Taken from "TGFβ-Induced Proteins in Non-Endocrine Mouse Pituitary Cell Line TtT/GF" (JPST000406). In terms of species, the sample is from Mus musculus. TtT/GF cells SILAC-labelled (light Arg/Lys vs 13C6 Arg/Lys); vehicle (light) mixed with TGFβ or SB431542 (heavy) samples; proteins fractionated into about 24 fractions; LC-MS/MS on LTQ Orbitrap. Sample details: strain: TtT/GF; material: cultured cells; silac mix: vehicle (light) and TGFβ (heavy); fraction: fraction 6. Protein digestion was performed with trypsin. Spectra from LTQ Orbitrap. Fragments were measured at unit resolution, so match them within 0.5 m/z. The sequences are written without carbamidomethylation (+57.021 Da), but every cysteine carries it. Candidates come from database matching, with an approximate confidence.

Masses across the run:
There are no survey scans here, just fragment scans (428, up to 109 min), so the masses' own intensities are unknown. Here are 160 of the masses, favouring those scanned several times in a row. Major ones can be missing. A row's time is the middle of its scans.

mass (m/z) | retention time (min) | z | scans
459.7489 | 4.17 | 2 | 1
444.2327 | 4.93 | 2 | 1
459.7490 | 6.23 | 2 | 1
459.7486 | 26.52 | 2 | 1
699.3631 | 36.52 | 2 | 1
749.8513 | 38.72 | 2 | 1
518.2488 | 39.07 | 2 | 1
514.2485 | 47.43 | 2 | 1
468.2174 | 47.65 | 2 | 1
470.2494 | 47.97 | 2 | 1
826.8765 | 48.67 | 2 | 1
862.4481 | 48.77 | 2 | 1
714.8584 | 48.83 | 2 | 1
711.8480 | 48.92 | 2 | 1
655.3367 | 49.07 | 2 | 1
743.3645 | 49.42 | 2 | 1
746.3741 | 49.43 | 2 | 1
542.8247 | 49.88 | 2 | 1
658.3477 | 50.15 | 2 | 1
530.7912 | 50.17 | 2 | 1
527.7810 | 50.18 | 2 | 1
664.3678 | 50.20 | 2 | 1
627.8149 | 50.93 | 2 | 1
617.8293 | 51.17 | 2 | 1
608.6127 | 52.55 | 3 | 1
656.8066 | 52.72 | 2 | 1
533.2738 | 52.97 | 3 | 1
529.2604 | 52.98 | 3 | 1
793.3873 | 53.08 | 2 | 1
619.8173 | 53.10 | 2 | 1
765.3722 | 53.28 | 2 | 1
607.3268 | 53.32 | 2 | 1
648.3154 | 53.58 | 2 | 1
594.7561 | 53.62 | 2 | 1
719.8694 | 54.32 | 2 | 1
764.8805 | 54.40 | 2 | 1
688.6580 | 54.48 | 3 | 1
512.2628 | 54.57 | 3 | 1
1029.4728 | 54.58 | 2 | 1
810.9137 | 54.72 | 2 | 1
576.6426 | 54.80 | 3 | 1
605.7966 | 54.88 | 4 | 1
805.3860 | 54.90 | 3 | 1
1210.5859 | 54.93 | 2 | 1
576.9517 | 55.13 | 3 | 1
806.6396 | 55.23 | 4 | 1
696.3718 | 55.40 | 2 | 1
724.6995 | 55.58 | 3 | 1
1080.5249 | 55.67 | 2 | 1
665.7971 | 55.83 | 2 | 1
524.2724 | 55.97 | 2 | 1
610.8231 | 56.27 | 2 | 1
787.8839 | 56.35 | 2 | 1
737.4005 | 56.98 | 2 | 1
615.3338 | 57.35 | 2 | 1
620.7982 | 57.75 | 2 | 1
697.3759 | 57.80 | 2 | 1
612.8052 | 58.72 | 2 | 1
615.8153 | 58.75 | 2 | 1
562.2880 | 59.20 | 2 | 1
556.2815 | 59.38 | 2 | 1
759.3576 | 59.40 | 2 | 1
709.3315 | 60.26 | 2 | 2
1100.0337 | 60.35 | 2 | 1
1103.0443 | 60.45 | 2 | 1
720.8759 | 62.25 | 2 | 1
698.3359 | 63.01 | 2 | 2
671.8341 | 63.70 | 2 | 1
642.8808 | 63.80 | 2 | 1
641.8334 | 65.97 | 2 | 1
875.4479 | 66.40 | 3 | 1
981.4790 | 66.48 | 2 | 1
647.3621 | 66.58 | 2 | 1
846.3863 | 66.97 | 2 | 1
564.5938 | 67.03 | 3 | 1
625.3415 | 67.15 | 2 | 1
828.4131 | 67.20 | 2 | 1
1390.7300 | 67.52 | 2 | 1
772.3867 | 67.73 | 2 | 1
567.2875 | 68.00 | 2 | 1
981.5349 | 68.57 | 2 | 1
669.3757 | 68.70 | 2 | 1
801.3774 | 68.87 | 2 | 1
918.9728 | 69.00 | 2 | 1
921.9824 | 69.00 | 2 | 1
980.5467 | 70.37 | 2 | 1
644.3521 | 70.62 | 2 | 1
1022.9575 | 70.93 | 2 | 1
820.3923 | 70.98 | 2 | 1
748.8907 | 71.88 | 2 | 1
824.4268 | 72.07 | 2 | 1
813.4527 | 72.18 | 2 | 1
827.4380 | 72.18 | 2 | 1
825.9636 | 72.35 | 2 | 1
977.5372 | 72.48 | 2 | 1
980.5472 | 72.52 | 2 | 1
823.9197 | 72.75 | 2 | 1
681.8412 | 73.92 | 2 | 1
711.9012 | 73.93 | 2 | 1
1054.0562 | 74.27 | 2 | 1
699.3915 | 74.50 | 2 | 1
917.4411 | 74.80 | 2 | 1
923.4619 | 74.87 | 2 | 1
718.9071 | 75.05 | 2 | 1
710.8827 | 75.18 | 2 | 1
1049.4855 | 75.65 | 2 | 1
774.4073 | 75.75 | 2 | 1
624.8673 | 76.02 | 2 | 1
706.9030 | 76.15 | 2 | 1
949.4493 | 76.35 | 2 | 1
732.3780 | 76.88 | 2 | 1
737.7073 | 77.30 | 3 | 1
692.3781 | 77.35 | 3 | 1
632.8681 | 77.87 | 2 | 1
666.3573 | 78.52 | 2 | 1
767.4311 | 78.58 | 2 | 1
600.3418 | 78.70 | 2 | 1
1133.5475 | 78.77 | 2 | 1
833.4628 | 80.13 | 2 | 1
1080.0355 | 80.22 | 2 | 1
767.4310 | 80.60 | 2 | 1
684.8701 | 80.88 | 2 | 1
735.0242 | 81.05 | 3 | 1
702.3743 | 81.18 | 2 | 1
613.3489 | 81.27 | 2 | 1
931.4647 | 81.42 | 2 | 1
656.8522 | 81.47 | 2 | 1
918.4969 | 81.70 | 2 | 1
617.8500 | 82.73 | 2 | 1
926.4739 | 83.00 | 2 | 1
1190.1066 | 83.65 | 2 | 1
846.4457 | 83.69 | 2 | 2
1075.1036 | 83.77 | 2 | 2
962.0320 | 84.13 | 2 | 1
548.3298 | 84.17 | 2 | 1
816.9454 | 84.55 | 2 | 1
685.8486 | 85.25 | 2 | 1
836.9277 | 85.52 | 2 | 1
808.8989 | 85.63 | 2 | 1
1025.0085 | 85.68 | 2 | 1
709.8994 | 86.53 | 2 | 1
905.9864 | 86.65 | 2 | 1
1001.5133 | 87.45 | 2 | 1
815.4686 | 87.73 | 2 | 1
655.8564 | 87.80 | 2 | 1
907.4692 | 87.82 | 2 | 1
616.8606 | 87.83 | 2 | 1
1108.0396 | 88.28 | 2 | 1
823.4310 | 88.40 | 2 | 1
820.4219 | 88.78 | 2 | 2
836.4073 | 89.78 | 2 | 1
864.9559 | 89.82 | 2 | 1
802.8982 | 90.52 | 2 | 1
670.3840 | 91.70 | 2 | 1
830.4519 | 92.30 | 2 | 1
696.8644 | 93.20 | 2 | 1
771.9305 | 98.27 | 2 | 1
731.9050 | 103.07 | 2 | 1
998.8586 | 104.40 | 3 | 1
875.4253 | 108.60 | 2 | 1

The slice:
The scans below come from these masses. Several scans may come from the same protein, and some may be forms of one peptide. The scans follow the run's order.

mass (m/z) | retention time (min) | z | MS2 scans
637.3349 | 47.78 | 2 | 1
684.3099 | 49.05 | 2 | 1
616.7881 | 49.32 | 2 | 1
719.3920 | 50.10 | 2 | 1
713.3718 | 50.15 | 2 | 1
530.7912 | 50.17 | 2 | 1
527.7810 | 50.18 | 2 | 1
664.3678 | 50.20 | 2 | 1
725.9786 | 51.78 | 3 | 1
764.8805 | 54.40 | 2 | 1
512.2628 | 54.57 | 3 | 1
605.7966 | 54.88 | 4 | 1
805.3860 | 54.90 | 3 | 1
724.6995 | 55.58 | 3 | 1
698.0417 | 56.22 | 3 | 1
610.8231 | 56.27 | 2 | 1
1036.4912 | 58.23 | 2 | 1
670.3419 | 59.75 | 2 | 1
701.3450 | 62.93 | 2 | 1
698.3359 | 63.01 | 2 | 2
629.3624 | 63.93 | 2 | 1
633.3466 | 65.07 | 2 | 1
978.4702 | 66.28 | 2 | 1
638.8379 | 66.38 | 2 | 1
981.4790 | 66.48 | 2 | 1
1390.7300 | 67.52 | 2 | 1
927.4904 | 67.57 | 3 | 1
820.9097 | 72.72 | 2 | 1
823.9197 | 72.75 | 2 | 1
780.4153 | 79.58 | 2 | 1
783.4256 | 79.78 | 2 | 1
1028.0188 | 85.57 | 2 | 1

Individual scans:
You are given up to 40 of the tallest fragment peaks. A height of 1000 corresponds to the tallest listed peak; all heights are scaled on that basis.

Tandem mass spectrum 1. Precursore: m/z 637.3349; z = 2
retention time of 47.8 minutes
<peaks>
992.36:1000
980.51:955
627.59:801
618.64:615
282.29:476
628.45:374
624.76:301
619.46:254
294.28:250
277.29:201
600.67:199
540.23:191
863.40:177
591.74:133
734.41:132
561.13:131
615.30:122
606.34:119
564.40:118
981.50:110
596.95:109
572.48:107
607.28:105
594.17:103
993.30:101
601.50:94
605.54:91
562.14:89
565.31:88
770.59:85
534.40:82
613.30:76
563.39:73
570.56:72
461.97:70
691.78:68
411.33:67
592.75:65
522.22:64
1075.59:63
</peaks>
Fragment matches:
ion	m/z
y2 +TR[Label:13C(6)]	282.29
y3 +E	411.33
y4 +E	540.23
y6 +TE	770.59
y8 +PL	980.51
b2 +MR[Label:13C(6)]	294.28
b5 +PLT	605.54
b6 +E	734.41
b7 +E	863.40
b8 +E	992.36
y4-H2O	522.22
b2-NH3	277.29
b9-H2O	1075.59
y8 M+1	981.50
b8 M+1	993.30
Putative peptide: MR[Label:13C(6)]PLTEEETR[Label:13C(6)], probability 99%

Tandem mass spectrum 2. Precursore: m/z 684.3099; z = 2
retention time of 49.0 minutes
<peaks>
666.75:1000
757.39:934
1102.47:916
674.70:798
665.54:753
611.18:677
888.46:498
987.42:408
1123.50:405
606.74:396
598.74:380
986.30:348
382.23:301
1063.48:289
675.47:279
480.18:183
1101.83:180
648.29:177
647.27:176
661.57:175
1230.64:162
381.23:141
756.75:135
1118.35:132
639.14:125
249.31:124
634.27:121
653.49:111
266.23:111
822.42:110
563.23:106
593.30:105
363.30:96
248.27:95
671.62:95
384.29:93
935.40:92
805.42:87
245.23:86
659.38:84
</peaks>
Fragment matches:
ion	m/z
y3 +SNR[Label:13C(6)]	382.23
y6 +PYD	757.39
y7 +M	888.46
y8 +V	987.42
y9 +D	1102.47
y10 +Q	1230.64
b2 +HQ	266.23
b3 +D	381.23
b4 +V	480.18
b5 +M	611.18
b8 +PYD	986.30
b2-H2O	248.27
b3-H2O	363.30
b5-H2O	593.30
Putative peptide: HQDVMPYDSNR[Label:13C(6)], probability 99%

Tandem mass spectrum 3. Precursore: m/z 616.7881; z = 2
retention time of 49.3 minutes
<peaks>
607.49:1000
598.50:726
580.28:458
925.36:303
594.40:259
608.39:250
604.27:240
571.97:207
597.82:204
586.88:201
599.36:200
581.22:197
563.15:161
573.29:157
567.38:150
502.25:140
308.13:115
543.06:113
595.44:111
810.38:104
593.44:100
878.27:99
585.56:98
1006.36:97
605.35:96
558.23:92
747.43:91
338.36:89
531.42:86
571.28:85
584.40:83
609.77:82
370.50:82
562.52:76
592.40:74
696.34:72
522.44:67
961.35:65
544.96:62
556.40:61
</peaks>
Fragment matches:
ion	m/z
y3 +QGK[Label:13C(6)]	338.36
y5 +AI	522.44
y7 +SS	696.34
y8 +N	810.38
y9 +D	925.36
b2 +FC	308.13
y6-NH3	592.40
b8-NH3	878.27
b9-NH3	1006.36
prec-H2O(2+)	607.49
Putative peptide: FCDNSSAIQGK[Label:13C(6)], probability 99%

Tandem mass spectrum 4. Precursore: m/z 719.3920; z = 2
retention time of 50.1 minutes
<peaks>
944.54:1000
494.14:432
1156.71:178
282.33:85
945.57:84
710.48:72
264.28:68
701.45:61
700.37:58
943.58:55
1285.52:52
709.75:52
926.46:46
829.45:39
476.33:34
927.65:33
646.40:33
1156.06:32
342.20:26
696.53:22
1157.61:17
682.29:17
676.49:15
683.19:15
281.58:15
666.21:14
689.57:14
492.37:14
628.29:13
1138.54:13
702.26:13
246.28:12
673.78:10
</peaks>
Fragment matches:
ion	m/z
y2 +EK[Label:13C(6)]	282.33
y4 +PD	494.14
b6	701.45
b7 +Q	829.45
b8 +D	944.54
b10 +PD	1156.71
b11 +E	1285.52
y2-H2O	264.28
b8-H2O	926.46
prec-H2O(2+)	710.48
b6 M+1	702.26
b8 M+1	945.57
b10 M+1	1157.61
Putative peptide: R[Label:13C(6)]PQVTLQDPDEK[Label:13C(6)], probability 99%

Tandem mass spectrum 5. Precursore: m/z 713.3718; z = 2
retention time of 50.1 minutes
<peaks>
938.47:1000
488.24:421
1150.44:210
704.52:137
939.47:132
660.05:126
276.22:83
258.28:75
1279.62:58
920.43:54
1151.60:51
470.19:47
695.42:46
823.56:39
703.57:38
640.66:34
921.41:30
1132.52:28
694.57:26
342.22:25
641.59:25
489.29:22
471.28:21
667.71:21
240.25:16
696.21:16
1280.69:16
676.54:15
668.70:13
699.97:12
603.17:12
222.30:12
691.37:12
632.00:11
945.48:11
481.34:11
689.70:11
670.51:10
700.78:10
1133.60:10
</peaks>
Fragment matches:
ion	m/z
y2 +EK	276.22
y4 +PD	488.24
b6	695.42
b7 +Q	823.56
b8 +D	938.47
b10 +PD	1150.44
b11 +E	1279.62
y2-H2O	258.28
y4-H2O	470.19
b8-H2O	920.43
b10-H2O	1132.52
prec-H2O(2+)	704.52
y4 M+1	489.29
b8 M+1	939.47
b10 M+1	1151.60
b11 M+1	1280.69
Putative peptide: RPQVTLQDPDEK, probability 99%

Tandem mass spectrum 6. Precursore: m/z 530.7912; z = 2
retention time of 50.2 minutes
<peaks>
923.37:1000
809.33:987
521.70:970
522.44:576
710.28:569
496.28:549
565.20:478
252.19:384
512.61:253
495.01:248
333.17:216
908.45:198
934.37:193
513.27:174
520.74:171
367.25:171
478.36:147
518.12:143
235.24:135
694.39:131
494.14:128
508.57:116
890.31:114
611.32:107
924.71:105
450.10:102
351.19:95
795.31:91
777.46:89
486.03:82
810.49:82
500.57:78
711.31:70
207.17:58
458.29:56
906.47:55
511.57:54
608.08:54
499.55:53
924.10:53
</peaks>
Fragment matches:
ion	m/z
y3 +TLK[Label:13C(6)]	367.25
y4 +E	496.28
y5 +D	611.32
y6 +V	710.28
y7 +V	809.33
y8 +N	923.37
b2 +HN	252.19
b3 +V	351.19
b4 +V	450.10
b5 +D	565.20
b6 +E	694.39
b7 +T	795.31
b8 +L	908.45
y4-H2O	478.36
y8-NH3	906.47
b2-NH3	235.24
b3-H2O	333.17
b7-H2O	777.46
b8-H2O	890.31
prec-H2O(2+)	521.70
y6 M+1	711.31
y7 M+1	810.49
Putative peptide: HNVVDETLK[Label:13C(6)], probability 99%

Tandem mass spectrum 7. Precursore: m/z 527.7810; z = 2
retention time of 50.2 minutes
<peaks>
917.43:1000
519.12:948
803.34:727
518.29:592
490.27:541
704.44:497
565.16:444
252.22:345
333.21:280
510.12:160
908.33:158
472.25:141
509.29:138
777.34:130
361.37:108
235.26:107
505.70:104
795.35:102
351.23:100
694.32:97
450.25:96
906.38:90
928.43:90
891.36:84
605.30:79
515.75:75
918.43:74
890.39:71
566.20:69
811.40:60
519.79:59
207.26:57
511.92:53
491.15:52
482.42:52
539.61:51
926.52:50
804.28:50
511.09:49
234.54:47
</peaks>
Against scan 6, this peptide measures about 6.02 Da lighter. The peaks in common include scan 6's b2, b3, b4, b5, b6, b7 and b8. Moved by the same mass: scan 6's y3 to 361.37, y4 to 490.27, y5 to 605.30, y6 to 704.44, y7 to 803.34.
Fragment matches:
ion	m/z
y3 +TLK	361.37
y4 +E	490.27
y5 +D	605.30
y6 +V	704.44
y7 +V	803.34
y8 +N	917.43
b2 +HN	252.22
b3 +V	351.23
b4 +V	450.25
b5 +D	565.16
b6 +E	694.32
b7 +T	795.35
b8 +L	908.33
y4-H2O	472.25
b2-NH3	235.26
b3-H2O	333.21
b7-H2O	777.34
b8-H2O	890.39
b8-NH3	891.36
prec-H2O(2+)	519.12
y4 M+1	491.15
b5 M+1	566.20
y7 M+1	804.28
y8 M+1	918.43
Putative peptide: HNVVDETLK, probability 99%

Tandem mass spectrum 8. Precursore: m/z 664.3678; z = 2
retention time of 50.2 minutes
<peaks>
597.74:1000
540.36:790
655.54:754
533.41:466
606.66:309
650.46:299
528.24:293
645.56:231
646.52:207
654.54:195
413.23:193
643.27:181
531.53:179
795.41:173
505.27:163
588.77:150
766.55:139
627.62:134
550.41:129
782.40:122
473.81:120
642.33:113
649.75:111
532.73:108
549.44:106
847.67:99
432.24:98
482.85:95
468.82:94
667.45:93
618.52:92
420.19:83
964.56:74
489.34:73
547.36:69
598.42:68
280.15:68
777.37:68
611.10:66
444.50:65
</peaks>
Fragment matches:
ion	m/z
y7	795.41
b4	420.19
b5 +I	533.41
b6 +K[Label:13C(6)]	667.45
b9 +PTV	964.56
b10(2+) +D	540.36
b11(2+) +D	597.74
y6-H2O	643.27
y7-H2O	777.37
b6-NH3	650.46
b8-H2O	847.67
a5 or y9(2+)	505.27
prec-H2O(2+)	655.54
Putative peptide: R[Label:13C(6)]GVTIK[Label:13C(6)]PTVDDD, probability 99%

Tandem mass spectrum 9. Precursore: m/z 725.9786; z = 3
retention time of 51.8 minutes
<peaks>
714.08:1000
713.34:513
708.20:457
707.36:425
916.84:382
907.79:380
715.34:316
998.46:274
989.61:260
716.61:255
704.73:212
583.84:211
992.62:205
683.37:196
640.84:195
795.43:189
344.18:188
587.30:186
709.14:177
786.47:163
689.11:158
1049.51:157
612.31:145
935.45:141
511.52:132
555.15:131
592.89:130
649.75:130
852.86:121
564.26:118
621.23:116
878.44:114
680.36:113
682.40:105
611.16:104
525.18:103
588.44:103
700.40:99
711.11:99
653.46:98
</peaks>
Fragment matches:
ion	m/z
y2 +YR[Label:13C(6)]	344.18
y5 +DGA	587.30
y6 +Q	715.34
y7 +Y	878.44
y8 +G	935.45
y10 +GG	1049.51
b12(2+)	564.26
b13(2+) +G	592.89
b14(2+) +G	621.23
b15(2+) +G	649.75
b17(2+) +YQ	795.43
b18(2+) +D	852.86
b20(2+) +GA	916.84
b21(2+) +Y	998.46
b13-H2O(2+)	583.84
b14-H2O(2+)	612.31
b17-H2O(2+)	786.47
b20-H2O(2+)	907.79
b21-H2O(2+)	989.61
y13(2+) or b15-H2O(2+)	640.84
Putative peptide: HQGGWTDGGSGSGGGYQDGAYR[Label:13C(6)], probability 90%

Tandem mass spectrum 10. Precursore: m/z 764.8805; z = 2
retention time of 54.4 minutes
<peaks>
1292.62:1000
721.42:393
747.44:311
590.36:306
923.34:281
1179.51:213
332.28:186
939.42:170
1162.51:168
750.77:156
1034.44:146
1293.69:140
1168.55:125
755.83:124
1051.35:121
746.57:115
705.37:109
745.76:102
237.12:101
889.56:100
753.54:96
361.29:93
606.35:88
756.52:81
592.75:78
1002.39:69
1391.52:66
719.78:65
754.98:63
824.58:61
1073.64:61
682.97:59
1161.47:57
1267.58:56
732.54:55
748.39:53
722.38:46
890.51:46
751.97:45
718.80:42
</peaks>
Fragment matches:
ion	m/z
y3 +VSR	361.29
y5 +ND	590.36
y6 +D	705.37
y8 +FA	923.34
y9 +Q	1051.35
y10 +Q	1179.51
y11 +L	1292.62
y12 +V	1391.52
b2 +HV	237.12
b5 +LQQ	606.35
b6 +F	753.54
b7 +A	824.58
b8 +D	939.42
b10 +ND	1168.55
b11 +V	1267.58
y9-NH3	1034.44
y10-H2O	1161.47
y10-NH3	1162.51
b3-H2O	332.28
prec-H2O(2+)	755.83
y11 M+1	1293.69
Putative peptide: HVLQQFADNDVSR, probability 99%

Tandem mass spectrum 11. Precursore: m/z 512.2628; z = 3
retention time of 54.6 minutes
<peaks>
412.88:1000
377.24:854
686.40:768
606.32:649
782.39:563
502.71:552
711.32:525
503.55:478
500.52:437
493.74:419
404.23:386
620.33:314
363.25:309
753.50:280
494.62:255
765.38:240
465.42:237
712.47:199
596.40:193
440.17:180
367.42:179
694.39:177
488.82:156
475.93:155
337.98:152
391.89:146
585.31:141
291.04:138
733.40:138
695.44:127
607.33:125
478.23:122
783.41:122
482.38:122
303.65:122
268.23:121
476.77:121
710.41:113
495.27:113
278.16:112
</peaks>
Against scan 10, the neutral mass is about 6.02 Da heavier. Recurring here: that scan's b5 and b6. Shifted by that mass: that scan's y3 to 367.42, y5 to 596.40, y6 to 711.32.
Fragment matches:
ion	m/z
y2 +SR[Label:13C(6)]	268.23
y3 +V	367.42
y4 +D	482.38
y5 +N	596.40
y6 +D	711.32
y7 +A	782.39
y7(2+)	391.89
y8(2+) +F	465.42
b4	478.23
b5 +Q	606.32
b5(2+)	303.65
b6 +F	753.50
b6(2+)	377.24
b7(2+) +A	412.88
b5 M+1	607.33
y6 M+1	712.47
y7 M+1	783.41
Putative peptide: HVLQQFADNDVSR[Label:13C(6)], probability 99%

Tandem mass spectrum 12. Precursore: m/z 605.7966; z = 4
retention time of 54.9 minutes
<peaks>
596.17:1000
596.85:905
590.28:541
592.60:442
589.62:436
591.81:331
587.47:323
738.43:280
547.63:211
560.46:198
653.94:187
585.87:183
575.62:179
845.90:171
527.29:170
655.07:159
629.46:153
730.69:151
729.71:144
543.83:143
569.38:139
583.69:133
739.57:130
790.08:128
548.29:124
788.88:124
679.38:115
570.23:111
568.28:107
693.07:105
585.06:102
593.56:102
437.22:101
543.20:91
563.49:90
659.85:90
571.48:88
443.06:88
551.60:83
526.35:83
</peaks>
Fragment matches:
ion	m/z
y5	629.46
b6	679.38
b8(2+) +GH	437.22
b10(2+) +IV	543.20
b13(2+) +TCE	738.43
b14(2+) +T	788.88
b15(2+) +N	845.90
Putative peptide: VLHEAEGHIVTCETNTGEVYR[Label:13C(6)], probability 99%

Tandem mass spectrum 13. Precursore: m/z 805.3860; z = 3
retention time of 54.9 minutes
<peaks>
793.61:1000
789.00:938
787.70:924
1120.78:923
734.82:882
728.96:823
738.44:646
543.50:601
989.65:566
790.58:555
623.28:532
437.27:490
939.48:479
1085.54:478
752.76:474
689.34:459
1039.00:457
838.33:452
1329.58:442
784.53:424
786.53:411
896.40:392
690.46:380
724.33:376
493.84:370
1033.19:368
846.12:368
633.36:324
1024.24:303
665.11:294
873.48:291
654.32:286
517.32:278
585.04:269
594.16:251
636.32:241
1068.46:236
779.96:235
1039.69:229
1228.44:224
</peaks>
Relative to scan 12, the neutral mass is about 6.02 Da lighter. The peaks in common include that scan's b10(2+), b13(2+), b14(2+) and b15(2+). Shifted by that mass: that scan's y5 to 623.28.
Fragment matches:
ion	m/z
y3 +VYR	437.27
y5 +GE	623.28
y6 +T	724.33
y7 +N	838.33
y8 +T	939.48
y9 +E	1068.46
y10 +C	1228.44
y11 +T	1329.58
y18(2+)	1033.19
y18(3+)	689.34
y19(3+) +H	734.82
b8	873.48
b9(2+) +I	493.84
b10 +V	1085.54
b10(2+)	543.50
b11(2+) +T	594.16
b13(2+) +CE	738.44
b14(2+) +T	789.00
b15(2+) +N	846.12
b16(2+) +T	896.40
b18(2+) +GE	989.65
b19(2+) +V	1039.00
b20(2+) +Y	1120.78
b11-H2O(2+)	585.04
b14-H2O(2+)	779.96
b18-H2O(3+) or b18-NH3(3+)	654.32
y11(2+) or b12-H2O(2+)	665.11
Putative peptide: VLHEAEGHIVTCETNTGEVYR, probability 99%

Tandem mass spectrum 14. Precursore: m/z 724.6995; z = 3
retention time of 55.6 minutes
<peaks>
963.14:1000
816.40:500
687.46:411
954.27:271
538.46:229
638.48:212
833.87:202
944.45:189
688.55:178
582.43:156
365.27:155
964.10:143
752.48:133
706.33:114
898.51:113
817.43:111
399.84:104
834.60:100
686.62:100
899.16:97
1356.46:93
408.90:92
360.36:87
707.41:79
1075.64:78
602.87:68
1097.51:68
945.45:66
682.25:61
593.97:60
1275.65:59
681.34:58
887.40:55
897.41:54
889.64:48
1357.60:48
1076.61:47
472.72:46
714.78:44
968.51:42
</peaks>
Fragment matches:
ion	m/z
y6	582.43
y8 +PH	816.40
y8(2+)	408.90
y9 +A	887.40
y10 +G	944.45
y10(2+)	472.72
y11 +M	1075.64
y11(2+)	538.46
y13 +AE	1275.65
y13(2+)	638.48
y15(2+) +EV	752.48
y16(2+) +Y	833.87
y17(2+) +E	898.51
y18(2+) +E	963.14
b6(2+)	399.84
b7 +V	897.41
b8 +A	968.51
b9 +E	1097.51
b12 +MGA	1356.46
y7(2+) or b3-NH3	360.36
y19(3+) or y14(2+)	687.46
y8 M+1	817.43
y10 M+1	945.45
y11 M+1	1076.61
Putative peptide: IK[Label:13C(6)]EEYEVAEMGAPHGSASVR[Label:13C(6)], probability 99%

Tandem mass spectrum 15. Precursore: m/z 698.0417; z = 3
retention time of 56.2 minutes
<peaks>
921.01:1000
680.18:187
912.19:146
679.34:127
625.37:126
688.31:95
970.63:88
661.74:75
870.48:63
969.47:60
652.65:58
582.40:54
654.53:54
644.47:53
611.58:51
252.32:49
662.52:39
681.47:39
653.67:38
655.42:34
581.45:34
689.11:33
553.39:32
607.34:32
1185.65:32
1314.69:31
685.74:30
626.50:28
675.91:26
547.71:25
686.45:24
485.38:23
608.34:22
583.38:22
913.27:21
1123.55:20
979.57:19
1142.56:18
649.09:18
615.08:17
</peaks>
Fragment matches:
ion	m/z
y2 +VK[Label:13C(6)]	252.32
y9	1123.55
b6	644.47
b8 +PE	870.48
b9 +V	969.47
b9(2+)	485.38
b11 +TD	1185.65
b12 +E	1314.69
b16(2+)	921.01
b17(2+) +V	970.63
y9-H2O(2+)	553.39
b16-H2O(2+)	912.19
Putative peptide: SPSR[Label:13C(6)]PLPEVTDEYK[Label:13C(6)]NDVK[Label:13C(6)], probability 99%

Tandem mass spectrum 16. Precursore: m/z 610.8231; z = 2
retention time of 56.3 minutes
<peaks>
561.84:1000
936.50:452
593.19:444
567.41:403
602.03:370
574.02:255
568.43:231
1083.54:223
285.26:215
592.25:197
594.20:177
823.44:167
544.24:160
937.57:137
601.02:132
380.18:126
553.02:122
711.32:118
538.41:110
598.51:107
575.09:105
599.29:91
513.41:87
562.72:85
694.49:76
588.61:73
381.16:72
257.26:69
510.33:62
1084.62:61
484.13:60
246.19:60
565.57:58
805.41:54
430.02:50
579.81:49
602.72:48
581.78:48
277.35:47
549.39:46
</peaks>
Fragment matches:
ion	m/z
y4	510.33
y6 +AI	694.49
y7 +E	823.44
y8 +L	936.50
y9 +F	1083.54
b2 +HF	285.26
b5 +LEA	598.51
b6 +I	711.32
y7-H2O	805.41
b3-H2O	380.18
a2	257.26
prec-H2O(2+)	602.03
y8 M+1	937.57
y9 M+1	1084.62
Putative peptide: HFLEAIENNK[Label:13C(6)], probability 99%

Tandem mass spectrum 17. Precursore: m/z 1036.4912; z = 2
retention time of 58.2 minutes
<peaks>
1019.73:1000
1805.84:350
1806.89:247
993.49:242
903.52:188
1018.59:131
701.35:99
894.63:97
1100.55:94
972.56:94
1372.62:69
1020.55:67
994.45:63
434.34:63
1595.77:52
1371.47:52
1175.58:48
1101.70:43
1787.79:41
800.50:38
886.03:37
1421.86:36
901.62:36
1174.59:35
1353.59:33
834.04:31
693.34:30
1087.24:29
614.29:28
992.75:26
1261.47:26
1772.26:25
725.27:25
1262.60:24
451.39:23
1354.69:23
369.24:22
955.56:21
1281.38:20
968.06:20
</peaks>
Fragment matches:
ion	m/z
y4	451.39
y5 +Y	614.29
y6 +S	701.35
y7 +V	800.50
y8 +T	901.62
y9 +A	972.56
y11 +SD	1174.59
y12 +S	1261.47
y13 +C	1421.86
y15 +SS	1595.77
y17 +PL	1805.84
y17(2+)	903.52
b10	1100.55
b13 +ATV	1371.47
y4-NH3	434.34
y9-NH3	955.56
y17-H2O	1787.79
y17-H2O(2+)	894.63
b13-H2O	1353.59
b10 M+1	1101.70
y12 M+1	1262.60
b13-H2O M+1	1354.69
Putative peptide: HEPLSSCSSDATVSYANLK[Label:13C(6)], probability 99%

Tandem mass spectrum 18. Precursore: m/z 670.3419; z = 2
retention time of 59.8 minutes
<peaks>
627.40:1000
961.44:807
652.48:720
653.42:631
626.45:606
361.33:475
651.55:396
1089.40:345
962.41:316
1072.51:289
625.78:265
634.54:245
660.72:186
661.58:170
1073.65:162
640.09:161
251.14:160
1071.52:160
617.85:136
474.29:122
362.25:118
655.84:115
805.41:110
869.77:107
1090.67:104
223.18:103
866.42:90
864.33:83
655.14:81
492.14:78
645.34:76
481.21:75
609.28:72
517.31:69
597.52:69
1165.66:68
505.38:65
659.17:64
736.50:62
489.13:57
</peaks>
Fragment matches:
ion	m/z
y4	474.29
y6 +FD	736.50
y8 +GA	864.33
y9 +P	961.44
y9(2+)	481.21
y10 +Q	1089.40
b2 +HI	251.14
b8	866.42
b11 +ALD	1165.66
y10-H2O	1071.52
y10-NH3	1072.51
b3-H2O	361.33
a2	223.18
a5	505.38
y9 M+1	962.41
y10-NH3 M+1	1073.65
Putative peptide: HIQPGAFDALDR, probability 99%

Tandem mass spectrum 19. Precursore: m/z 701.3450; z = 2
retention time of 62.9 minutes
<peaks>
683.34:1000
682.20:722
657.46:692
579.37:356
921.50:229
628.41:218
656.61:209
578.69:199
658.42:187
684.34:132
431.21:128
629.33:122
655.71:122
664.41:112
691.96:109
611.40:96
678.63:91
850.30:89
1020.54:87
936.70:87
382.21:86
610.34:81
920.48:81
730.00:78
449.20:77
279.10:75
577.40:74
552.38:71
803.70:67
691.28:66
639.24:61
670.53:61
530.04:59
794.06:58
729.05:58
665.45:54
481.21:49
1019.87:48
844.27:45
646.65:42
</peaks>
Fragment matches:
ion	m/z
y6	850.30
y7 +A	921.50
y8 +V	1020.54
y9(2+) +H	579.37
b3 +LMH	382.21
b4 +V	481.21
b5 +A	552.38
b7 +YE	844.27
Putative peptide: LMHVAYEEFEK[Label:13C(6)], probability 80%

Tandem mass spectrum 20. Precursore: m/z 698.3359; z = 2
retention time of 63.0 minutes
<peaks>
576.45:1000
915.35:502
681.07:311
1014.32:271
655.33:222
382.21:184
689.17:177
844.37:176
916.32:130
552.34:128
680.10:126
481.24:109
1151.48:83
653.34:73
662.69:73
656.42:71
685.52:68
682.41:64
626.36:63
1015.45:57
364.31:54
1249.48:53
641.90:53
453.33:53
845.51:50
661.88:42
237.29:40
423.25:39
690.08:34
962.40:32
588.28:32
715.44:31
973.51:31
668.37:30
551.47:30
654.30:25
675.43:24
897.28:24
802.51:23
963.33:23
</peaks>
Fragment matches:
ion	m/z
y3 +FEK	423.25
y5 +EE	681.07
y7 +AY	915.35
y8 +V	1014.32
y9 +H	1151.48
y9(2+)	576.45
y10(2+) +M	641.90
b3 +LMH	382.21
b4 +V	481.24
b6 +AY	715.44
b8 +EE	973.51
b10 +FE	1249.48
y7-H2O	897.28
a4	453.33
y4 or b5	552.34
y6 or b7	844.37
prec-H2O(2+)	689.17
y7 M+1	916.32
y8 M+1	1015.45
Putative peptide: LMHVAYEEFEK, probability 99%

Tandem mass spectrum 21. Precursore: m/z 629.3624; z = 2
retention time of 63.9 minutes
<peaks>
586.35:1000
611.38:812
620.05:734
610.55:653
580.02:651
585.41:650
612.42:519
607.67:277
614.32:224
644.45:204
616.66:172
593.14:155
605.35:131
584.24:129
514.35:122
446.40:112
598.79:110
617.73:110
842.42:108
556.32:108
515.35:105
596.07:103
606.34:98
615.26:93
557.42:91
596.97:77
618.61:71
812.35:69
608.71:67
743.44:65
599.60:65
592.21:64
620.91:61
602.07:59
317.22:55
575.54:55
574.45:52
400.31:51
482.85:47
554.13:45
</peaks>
Fragment matches: nothing assigned
Putative peptide: no confident match

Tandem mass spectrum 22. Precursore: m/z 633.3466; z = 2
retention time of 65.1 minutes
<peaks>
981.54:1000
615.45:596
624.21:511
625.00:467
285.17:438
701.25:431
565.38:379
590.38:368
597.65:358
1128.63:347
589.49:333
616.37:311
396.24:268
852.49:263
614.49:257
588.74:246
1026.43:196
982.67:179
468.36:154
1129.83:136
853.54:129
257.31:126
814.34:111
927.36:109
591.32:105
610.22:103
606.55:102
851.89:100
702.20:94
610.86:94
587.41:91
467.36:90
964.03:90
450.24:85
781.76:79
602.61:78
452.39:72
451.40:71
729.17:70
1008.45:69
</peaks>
Fragment matches:
ion	m/z
y4	452.39
y5 +I	565.38
y8 +ATD	852.49
y9 +E	981.54
y10 +F	1128.63
b2 +HF	285.17
b6	701.25
b7 +I	814.34
b8 +L	927.36
b9 +V	1026.43
b3-H2O	396.24
b9-H2O	1008.45
prec-H2O(2+)	624.21
b6 M+1	702.20
y8 M+1	853.54
y9 M+1	982.67
Putative peptide: HFEATDILVSK[Label:13C(6)], probability 99%

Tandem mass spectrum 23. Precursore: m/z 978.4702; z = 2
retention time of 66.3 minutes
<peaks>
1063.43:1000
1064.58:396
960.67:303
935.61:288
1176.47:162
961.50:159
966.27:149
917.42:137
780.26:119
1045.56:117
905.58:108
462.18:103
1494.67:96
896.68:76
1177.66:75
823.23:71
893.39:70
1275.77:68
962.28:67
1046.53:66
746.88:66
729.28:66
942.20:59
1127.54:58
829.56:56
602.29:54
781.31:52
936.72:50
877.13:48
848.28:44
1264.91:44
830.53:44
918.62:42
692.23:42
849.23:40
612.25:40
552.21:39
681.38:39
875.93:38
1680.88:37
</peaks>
Fragment matches:
ion	m/z
y3 +WEK	462.18
y5 +TE	692.23
y7 +HH	966.27
y8 +P	1063.43
y9 +I	1176.47
b4	552.21
b5 +E	681.38
b6 +V	780.26
b7 +I	893.39
b9 +PH	1127.54
b12 +HTE	1494.67
b13 +W	1680.88
y8-H2O	1045.56
b6 M+1	781.31
y8-H2O M+1	1046.53
y8 M+1	1064.58
y9 M+1	1177.66
Putative peptide: FFQEEVIPHHTEWEK, probability 99%

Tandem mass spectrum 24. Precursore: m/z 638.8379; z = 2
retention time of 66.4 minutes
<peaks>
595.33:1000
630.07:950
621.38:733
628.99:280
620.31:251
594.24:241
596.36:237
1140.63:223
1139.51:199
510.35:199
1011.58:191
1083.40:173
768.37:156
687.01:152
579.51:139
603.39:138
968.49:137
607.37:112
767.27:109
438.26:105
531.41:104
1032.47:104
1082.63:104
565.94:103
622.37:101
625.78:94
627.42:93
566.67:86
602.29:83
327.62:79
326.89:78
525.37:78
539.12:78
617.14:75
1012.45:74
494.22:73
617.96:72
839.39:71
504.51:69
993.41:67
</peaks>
Fragment matches:
ion	m/z
y4	510.35
y7 +TLD	839.39
y10 +DGA	1082.63
y11 +G	1139.51
b5	438.26
b6 +T	539.12
b7(2+) +L	326.89
b8 +D	767.27
b10 +IM	1011.58
y5-H2O	607.37
b10-H2O	993.41
prec-H2O(2+)	630.07
b10 M+1	1012.45
Putative peptide: HGDGATLDIMLK[Label:13C(6)], probability 99%

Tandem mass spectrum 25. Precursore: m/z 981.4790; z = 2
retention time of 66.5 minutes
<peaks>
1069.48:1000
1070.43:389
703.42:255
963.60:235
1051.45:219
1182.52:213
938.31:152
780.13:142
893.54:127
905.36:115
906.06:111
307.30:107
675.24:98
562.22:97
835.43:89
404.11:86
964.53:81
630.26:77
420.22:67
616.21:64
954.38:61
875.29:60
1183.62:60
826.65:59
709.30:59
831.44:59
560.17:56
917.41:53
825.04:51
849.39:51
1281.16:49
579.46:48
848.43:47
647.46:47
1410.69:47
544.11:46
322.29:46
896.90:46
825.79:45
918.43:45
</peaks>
Relative to scan 23, the neutral mass is about 6.02 Da heavier. The peaks in common include scan 23's b6 and b7. Moved by the same mass: scan 23's y8 to 1069.48, y9 to 1182.52.
Fragment matches:
ion	m/z
y6	835.43
y8 +PH	1069.48
y9 +I	1182.52
y11 +EV	1410.69
b6	780.13
b7 +I	893.54
b14(2+)	905.36
y7-H2O	954.38
y8-H2O	1051.45
b7-H2O	875.29
y8 M+1	1070.43
y9 M+1	1183.62
Putative peptide: FFQEEVIPHHTEWEK[Label:13C(6)], probability 90%

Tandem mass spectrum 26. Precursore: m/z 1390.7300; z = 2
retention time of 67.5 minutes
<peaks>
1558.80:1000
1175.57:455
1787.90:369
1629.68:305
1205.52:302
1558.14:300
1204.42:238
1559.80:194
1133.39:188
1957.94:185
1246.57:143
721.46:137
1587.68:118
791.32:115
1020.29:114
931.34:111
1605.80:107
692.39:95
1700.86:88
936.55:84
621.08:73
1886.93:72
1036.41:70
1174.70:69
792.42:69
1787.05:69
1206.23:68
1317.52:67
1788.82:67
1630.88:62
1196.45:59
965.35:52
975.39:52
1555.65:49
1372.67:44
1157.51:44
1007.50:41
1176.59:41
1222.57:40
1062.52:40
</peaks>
Fragment matches:
ion	m/z
y7	721.46
y8 +A	792.42
y10 +GS	936.55
y11 +A	1007.50
y13 +PA	1175.57
y14 +A	1246.57
y15 +A	1317.52
y18 +PGS	1558.80
y19 +A	1629.68
y20 +A	1700.86
y21 +S	1787.90
y22 +V	1886.93
y23 +A	1957.94
y29(2+)	1205.52
b15	1222.57
b20	1605.80
y24-H2O(2+)	1020.29
b13-H2O	1062.52
y13 M+1	1176.59
y18 M+1	1559.80
y21 M+1	1788.82
Putative peptide: LASVPAGGAVAVSAAPGSAAPAAGSAPAAAEEK[Label:13C(6)], probability 90%

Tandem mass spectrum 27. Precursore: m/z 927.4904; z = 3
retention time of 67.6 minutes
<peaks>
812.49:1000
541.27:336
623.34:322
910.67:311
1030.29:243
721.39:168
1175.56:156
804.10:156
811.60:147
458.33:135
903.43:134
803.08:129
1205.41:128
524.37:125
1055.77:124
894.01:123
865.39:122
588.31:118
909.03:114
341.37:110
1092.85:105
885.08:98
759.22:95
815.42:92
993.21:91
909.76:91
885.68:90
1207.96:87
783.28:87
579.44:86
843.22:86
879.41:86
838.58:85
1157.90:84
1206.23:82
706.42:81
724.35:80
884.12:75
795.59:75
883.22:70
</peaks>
The same neutral mass as scan 26, at another charge and at about the same time. Recurring here: scan 26's y7, y13 and y29(2+).
Fragment matches:
ion	m/z
y7	721.39
y9 +SA	879.41
y13	1175.56
y13(2+)	588.31
y19(2+)	815.42
y26(2+)	1092.85
y29(2+) +PAG	1205.41
b9	724.35
b26(2+)	1030.29
Putative peptide: LASVPAGGAVAVSAAPGSAAPAAGSAPAAAEEK[Label:13C(6)], probability 90%

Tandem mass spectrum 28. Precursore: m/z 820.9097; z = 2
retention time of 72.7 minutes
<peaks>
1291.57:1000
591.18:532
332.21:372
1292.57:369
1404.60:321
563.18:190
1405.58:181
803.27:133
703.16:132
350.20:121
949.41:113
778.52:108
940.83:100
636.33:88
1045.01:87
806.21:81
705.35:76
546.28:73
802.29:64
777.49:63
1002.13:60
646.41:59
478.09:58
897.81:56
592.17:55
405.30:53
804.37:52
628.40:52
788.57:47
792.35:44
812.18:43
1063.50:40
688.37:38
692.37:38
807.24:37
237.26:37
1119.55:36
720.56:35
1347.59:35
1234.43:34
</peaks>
Fragment matches:
ion	m/z
y8	949.41
y9 +N	1063.50
y11 +PM	1291.57
y11(2+)	646.41
y12 +I	1404.60
y12(2+)	703.16
b2 +HV	237.26
b3 +I	350.20
b6 +PMN	692.37
b10	1119.55
b11 +D	1234.43
b12 +L	1347.59
b3-H2O	332.21
y11 M+1	1292.57
y12 M+1	1405.58
Putative peptide: HVIPMNPNTDDLFK, probability 99%

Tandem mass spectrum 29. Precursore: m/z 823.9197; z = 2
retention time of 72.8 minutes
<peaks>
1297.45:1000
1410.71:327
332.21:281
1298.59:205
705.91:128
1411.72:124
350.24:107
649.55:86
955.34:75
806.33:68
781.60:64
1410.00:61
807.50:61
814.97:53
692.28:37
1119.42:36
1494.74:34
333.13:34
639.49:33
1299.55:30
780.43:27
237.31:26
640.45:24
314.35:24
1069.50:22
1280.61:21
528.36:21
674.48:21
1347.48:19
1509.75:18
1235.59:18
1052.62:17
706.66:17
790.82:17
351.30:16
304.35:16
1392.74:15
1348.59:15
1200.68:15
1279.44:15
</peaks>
Compared with scan 28, this peptide measures about 6.02 Da heavier. Recurring here: scan 28's b2, b3, b6 and b10. Moved by the same mass, divided by the ion's charge: that scan's y8 to 955.34, y9 to 1069.50, y11 to 1297.45, y11(2+) to 649.55, y12 to 1410.71.
Fragment matches:
ion	m/z
y4	528.36
y8	955.34
y9 +N	1069.50
y11 +PM	1297.45
y11(2+)	649.55
y12 +I	1410.71
y12(2+)	705.91
b2 +HV	237.31
b3 +I	350.24
b6 +PMN	692.28
b10	1119.42
b13 +DLF	1494.74
y11-NH3	1280.61
y12-H2O	1392.74
b3-H2O	332.21
prec-H2O(2+)	814.97
b3 M+1	351.30
y11 M+1	1298.59
y12 M+1	1411.72
Putative peptide: HVIPMNPNTDDLFK[Label:13C(6)], probability 99%

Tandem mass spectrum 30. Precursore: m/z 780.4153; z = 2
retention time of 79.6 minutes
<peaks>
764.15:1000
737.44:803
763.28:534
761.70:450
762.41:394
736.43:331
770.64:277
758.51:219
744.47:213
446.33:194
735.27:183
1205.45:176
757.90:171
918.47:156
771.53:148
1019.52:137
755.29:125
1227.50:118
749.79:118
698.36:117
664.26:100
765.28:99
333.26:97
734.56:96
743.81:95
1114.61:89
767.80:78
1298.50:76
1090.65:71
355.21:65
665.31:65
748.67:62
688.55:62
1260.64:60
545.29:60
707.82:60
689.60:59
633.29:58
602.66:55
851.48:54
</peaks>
Fragment matches:
ion	m/z
y3 +ASR	333.26
y4 +L	446.33
y5 +V	545.29
y8 +MNQ	918.47
y9 +T	1019.52
y10 +A	1090.65
y11 +D	1205.45
y13(2+) +AV	688.55
b4	355.21
b11	1114.61
b12 +L	1227.50
b13 +A	1298.50
b8-H2O	755.29
Putative peptide: LAAVDATMNQVLASR, probability 99%

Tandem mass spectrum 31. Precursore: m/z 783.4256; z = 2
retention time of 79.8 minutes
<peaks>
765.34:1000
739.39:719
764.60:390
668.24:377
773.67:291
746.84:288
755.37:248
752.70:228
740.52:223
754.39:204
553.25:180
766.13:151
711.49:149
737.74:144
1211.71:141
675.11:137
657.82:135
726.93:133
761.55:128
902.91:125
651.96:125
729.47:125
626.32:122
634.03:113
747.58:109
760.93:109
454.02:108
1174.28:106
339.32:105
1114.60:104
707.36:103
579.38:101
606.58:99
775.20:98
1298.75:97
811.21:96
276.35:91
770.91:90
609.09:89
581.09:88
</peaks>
Compared with scan 30, this peptide measures about 6.02 Da heavier. Shared peaks include scan 30's b11 and b13. Moved by the same mass: that scan's y3 to 339.32, y11 to 1211.71.
Fragment matches:
ion	m/z
y3 +ASR[Label:13C(6)]	339.32
y11	1211.71
y11(2+)	606.58
y14(2+) +AAV	726.93
b11	1114.60
b13 +LA	1298.75
b8-H2O	755.37
Putative peptide: LAAVDATMNQVLASR[Label:13C(6)], probability 55%

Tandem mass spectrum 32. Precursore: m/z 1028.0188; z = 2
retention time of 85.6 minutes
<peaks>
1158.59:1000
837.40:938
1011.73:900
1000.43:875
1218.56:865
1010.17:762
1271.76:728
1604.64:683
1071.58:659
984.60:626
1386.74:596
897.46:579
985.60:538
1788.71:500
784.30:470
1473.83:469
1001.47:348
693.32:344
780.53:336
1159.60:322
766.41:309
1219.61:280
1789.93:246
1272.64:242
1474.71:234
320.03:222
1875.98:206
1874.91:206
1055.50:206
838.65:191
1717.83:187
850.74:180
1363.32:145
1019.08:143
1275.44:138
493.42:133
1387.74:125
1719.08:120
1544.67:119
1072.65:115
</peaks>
Fragment matches:
ion	m/z
y4	493.42
y6 +SI	693.32
y7 +S	780.53
y8 +G	837.40
y9 +Y	1000.43
y10 +A	1071.58
y11 +S	1158.59
y12 +L	1271.76
y13 +D	1386.74
y14 +S	1473.83
y15 +M	1604.64
y16 +L	1717.83
y17 +A	1788.71
b7	784.30
b8 +L	897.46
b9 +S	984.60
b10 +A	1055.50
b11 +Y	1218.56
b12 +G	1275.44
b18	1874.91
b3-H2O	320.03
b7-H2O	766.41
b15-H2O	1544.67
prec-H2O(2+)	1019.08
y9 M+1	1001.47
y10 M+1	1072.65
y11 M+1	1159.60
b11 M+1	1219.61
y12 M+1	1272.64
y13 M+1	1387.74
y14 M+1	1474.71
b18 M+1	1875.98
Putative peptide: HEALMSDLSAYGSSIQALR[Label:13C(6)], probability 99%

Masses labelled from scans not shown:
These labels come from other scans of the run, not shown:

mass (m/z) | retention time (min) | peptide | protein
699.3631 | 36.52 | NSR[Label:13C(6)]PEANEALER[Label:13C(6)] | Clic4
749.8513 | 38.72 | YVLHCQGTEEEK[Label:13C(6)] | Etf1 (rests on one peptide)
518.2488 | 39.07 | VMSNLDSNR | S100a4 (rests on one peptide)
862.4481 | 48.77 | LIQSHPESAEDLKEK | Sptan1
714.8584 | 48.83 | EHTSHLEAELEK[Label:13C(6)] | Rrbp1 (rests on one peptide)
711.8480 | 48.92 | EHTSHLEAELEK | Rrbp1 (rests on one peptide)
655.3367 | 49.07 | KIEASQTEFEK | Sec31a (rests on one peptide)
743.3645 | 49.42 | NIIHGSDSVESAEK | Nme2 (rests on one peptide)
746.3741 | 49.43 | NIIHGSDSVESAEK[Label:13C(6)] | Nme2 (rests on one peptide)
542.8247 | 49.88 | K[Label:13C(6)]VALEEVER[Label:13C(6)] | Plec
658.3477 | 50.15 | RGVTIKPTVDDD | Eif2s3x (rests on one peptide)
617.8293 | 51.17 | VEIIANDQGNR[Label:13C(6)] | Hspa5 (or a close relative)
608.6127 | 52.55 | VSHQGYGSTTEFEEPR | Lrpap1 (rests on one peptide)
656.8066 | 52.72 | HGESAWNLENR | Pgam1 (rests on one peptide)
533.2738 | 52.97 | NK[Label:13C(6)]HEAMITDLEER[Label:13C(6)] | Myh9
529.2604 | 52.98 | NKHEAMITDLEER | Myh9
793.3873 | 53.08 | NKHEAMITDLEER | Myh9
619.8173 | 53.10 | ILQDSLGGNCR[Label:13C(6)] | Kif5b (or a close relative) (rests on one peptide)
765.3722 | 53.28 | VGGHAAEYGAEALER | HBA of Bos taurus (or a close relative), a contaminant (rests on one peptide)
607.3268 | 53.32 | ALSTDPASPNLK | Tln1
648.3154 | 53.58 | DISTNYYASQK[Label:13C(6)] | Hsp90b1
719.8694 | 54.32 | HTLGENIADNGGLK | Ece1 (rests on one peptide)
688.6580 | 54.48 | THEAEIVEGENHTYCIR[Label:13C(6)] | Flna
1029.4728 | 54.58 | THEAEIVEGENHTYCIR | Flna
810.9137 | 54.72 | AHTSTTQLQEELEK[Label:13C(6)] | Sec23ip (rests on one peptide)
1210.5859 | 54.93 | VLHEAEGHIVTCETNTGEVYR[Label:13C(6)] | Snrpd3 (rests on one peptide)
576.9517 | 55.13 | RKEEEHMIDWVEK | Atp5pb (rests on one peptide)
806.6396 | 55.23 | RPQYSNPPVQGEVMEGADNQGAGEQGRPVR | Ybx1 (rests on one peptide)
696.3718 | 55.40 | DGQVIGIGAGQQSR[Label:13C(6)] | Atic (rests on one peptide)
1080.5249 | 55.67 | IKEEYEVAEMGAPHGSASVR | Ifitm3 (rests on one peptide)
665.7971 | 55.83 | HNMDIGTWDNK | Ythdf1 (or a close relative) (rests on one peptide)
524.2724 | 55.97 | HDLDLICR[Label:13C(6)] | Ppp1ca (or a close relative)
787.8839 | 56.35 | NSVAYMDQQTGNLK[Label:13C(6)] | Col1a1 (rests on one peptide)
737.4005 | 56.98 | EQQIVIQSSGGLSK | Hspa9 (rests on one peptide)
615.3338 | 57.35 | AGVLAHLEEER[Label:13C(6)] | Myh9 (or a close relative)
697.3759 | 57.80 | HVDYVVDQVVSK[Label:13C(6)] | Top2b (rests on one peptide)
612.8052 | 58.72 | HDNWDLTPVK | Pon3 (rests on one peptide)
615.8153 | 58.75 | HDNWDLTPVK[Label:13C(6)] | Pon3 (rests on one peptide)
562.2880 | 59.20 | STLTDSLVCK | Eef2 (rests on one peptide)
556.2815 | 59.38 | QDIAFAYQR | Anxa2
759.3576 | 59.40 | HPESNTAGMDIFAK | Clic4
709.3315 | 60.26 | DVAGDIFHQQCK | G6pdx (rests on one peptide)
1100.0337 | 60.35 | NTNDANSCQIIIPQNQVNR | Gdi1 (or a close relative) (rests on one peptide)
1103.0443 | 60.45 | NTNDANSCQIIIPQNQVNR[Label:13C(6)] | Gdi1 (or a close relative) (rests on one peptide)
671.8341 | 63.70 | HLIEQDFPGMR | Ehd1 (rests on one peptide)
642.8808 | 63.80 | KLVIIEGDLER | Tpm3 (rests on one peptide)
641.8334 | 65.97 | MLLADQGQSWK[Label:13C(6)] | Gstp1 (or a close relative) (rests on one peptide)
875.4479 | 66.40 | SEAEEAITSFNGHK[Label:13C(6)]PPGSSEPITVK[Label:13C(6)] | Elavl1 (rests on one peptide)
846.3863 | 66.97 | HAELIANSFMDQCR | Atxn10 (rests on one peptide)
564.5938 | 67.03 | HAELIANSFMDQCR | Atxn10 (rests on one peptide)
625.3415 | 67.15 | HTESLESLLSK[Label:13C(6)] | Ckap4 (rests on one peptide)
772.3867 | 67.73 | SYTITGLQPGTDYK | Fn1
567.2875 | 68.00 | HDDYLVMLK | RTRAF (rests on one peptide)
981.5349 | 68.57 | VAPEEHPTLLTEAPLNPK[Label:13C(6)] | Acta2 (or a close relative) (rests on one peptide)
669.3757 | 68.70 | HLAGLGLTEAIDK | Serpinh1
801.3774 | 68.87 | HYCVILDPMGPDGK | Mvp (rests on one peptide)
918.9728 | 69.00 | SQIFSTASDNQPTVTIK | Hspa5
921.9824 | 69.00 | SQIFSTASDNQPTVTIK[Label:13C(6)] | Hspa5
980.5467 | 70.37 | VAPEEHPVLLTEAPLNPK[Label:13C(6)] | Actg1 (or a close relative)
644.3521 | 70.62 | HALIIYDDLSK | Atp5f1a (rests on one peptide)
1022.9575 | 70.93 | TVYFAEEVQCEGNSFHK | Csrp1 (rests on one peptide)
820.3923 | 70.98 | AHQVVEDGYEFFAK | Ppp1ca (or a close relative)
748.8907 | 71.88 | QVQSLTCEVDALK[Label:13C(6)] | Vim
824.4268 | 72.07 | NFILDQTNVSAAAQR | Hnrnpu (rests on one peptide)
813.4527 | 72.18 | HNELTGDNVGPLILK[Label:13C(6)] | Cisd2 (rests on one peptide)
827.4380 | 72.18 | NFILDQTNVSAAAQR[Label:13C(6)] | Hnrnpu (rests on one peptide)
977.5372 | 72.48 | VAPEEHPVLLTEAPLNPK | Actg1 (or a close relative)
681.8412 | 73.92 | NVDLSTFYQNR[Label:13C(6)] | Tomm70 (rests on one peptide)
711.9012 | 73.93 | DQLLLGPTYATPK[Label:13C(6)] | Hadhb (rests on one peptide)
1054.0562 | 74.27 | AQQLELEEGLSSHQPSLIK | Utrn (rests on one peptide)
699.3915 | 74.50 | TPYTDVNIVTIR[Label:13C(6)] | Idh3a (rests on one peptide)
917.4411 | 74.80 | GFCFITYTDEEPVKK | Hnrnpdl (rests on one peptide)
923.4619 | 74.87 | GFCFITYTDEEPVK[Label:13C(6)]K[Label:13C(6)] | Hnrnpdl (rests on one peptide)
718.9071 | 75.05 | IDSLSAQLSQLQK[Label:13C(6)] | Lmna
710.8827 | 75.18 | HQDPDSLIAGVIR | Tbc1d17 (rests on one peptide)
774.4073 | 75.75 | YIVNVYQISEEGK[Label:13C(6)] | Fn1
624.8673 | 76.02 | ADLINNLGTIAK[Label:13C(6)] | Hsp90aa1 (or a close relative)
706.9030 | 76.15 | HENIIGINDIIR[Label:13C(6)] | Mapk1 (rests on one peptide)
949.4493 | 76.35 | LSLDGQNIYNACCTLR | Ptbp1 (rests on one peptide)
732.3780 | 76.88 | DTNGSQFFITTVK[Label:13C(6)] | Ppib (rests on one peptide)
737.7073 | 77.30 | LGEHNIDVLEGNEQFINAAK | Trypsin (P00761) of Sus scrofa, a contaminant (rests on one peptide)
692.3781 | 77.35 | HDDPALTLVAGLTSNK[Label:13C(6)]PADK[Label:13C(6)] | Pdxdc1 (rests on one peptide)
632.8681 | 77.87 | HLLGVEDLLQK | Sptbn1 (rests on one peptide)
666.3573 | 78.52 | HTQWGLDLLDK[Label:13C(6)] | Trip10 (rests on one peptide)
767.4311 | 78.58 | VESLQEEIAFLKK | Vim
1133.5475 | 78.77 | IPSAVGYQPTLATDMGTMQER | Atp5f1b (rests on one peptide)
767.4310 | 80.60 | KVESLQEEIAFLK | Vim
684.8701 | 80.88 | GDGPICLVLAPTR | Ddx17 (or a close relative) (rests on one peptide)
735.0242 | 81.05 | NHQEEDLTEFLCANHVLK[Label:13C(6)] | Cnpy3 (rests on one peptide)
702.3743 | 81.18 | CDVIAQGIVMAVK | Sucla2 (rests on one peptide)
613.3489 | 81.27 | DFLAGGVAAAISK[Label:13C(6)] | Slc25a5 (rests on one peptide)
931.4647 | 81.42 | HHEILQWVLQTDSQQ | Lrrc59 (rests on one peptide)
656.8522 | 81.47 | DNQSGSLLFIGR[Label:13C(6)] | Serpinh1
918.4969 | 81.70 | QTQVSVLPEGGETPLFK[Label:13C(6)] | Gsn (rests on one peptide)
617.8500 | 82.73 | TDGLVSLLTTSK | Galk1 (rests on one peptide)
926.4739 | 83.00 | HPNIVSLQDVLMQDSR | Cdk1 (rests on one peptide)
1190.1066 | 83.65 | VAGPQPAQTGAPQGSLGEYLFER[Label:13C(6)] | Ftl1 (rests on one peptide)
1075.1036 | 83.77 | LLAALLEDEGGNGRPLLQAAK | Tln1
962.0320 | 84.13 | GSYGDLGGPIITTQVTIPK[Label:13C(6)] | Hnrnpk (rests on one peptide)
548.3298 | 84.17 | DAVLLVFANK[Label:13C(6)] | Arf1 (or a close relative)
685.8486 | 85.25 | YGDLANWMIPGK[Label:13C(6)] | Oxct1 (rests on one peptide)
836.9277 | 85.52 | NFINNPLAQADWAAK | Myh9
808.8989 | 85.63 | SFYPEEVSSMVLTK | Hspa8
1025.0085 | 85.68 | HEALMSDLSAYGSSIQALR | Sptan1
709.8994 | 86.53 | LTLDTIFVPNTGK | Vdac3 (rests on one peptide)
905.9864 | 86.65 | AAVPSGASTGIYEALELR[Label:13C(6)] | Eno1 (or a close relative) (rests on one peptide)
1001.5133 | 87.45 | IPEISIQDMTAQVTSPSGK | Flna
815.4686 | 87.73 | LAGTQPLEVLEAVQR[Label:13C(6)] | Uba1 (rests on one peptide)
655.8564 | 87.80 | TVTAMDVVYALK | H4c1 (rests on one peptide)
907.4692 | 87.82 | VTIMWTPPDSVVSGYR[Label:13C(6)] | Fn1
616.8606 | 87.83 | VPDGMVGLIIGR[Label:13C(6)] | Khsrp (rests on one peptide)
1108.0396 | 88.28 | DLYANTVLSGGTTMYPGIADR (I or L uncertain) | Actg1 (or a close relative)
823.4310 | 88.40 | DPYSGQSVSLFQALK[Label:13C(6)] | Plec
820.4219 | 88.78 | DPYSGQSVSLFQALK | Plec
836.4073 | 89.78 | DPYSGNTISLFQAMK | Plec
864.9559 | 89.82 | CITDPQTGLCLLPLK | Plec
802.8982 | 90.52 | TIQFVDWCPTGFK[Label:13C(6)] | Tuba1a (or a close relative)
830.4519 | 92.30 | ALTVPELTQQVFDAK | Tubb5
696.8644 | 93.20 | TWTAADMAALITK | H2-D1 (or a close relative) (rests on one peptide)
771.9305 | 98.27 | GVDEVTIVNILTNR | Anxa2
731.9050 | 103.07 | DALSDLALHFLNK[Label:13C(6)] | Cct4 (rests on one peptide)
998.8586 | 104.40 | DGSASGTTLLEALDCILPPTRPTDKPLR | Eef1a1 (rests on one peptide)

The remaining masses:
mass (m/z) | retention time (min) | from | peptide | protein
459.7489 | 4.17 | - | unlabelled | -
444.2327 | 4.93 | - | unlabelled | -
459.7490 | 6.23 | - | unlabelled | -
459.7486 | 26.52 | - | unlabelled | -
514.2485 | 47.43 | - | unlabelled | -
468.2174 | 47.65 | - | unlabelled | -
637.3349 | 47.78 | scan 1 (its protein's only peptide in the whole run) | MR[Label:13C(6)]PLTEEETR[Label:13C(6)] | Nip7 (rests on one peptide)
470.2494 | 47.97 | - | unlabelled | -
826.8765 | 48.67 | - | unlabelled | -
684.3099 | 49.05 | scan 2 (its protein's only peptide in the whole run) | HQDVMPYDSNR[Label:13C(6)] | Ptpn23 (rests on one peptide)
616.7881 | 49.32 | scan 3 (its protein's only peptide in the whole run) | FCDNSSAIQGK[Label:13C(6)] | Pfas (rests on one peptide)
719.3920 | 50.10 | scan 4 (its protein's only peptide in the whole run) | R[Label:13C(6)]PQVTLQDPDEK[Label:13C(6)] | Cyb5r1 (rests on one peptide)
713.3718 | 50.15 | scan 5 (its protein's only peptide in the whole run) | RPQVTLQDPDEK | Cyb5r1 (rests on one peptide)
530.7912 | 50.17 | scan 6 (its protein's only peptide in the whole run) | HNVVDETLK[Label:13C(6)] | Mospd2 (rests on one peptide)
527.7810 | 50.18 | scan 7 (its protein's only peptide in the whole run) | HNVVDETLK | Mospd2 (rests on one peptide)
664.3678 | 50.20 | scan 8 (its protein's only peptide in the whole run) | R[Label:13C(6)]GVTIK[Label:13C(6)]PTVDDD | Eif2s3x (rests on one peptide)
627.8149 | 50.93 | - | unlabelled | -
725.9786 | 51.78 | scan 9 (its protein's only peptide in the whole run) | HQGGWTDGGSGSGGGYQDGAYR[Label:13C(6)] | Fam98a (rests on one peptide)
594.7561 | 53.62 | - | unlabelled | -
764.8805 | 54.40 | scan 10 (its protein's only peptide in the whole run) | HVLQQFADNDVSR | Hsd17b4 (rests on one peptide)
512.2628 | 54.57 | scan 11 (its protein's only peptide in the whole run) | HVLQQFADNDVSR[Label:13C(6)] | Hsd17b4 (rests on one peptide)
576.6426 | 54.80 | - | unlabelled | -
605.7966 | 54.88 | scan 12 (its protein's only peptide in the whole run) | VLHEAEGHIVTCETNTGEVYR[Label:13C(6)] | Snrpd3 (rests on one peptide)
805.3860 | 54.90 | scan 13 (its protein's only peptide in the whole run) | VLHEAEGHIVTCETNTGEVYR | Snrpd3 (rests on one peptide)
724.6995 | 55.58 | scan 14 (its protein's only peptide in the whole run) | IK[Label:13C(6)]EEYEVAEMGAPHGSASVR[Label:13C(6)] | Ifitm3 (rests on one peptide)
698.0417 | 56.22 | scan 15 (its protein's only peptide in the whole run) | SPSR[Label:13C(6)]PLPEVTDEYK[Label:13C(6)]NDVK[Label:13C(6)] | Ssb (rests on one peptide)
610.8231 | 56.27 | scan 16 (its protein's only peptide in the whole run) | HFLEAIENNK[Label:13C(6)] | Zc3h15 (rests on one peptide)
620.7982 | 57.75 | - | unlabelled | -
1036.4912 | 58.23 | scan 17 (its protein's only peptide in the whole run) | HEPLSSCSSDATVSYANLK[Label:13C(6)] | Ddr2 (rests on one peptide)
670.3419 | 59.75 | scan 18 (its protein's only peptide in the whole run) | HIQPGAFDALDR | Vasn (rests on one peptide)
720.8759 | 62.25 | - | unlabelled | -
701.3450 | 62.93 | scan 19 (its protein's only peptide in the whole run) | LMHVAYEEFEK[Label:13C(6)] (uncertain) | Dync1h1, if the peptide is right (rests on one peptide)
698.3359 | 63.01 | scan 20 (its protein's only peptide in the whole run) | LMHVAYEEFEK | Dync1h1 (rests on one peptide)
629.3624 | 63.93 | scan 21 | unlabelled | -
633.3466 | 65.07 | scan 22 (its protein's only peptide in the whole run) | HFEATDILVSK[Label:13C(6)] | Eif5b (rests on one peptide)
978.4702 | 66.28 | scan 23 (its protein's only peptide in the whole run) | FFQEEVIPHHTEWEK | Acadl (rests on one peptide)
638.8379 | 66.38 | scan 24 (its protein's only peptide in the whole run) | HGDGATLDIMLK[Label:13C(6)] | Npepps (rests on one peptide)
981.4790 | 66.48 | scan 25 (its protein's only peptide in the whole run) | FFQEEVIPHHTEWEK[Label:13C(6)] | Acadl (rests on one peptide)
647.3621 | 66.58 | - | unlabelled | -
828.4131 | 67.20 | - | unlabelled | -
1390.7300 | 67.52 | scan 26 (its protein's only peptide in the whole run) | LASVPAGGAVAVSAAPGSAAPAAGSAPAAAEEK[Label:13C(6)] | Rplp2 (rests on one peptide)
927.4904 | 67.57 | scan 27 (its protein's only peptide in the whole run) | LASVPAGGAVAVSAAPGSAAPAAGSAPAAAEEK[Label:13C(6)] | Rplp2 (rests on one peptide)
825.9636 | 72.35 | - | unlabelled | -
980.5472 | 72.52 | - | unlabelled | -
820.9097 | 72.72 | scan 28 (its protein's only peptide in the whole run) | HVIPMNPNTDDLFK | Pls3 (rests on one peptide)
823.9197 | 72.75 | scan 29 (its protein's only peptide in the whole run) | HVIPMNPNTDDLFK[Label:13C(6)] | Pls3 (rests on one peptide)
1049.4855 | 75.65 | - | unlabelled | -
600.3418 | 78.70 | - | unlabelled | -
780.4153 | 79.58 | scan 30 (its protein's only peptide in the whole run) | LAAVDATMNQVLASR | a variant or close relative of Pdia6 (rests on one peptide)
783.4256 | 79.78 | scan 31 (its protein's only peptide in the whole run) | LAAVDATMNQVLASR[Label:13C(6)] (uncertain) | a variant or close relative of Pdia6, if the peptide is right (rests on one peptide)
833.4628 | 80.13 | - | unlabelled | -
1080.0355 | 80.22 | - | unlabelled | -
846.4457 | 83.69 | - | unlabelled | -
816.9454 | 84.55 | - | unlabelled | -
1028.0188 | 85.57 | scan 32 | HEALMSDLSAYGSSIQALR[Label:13C(6)] | Sptan1
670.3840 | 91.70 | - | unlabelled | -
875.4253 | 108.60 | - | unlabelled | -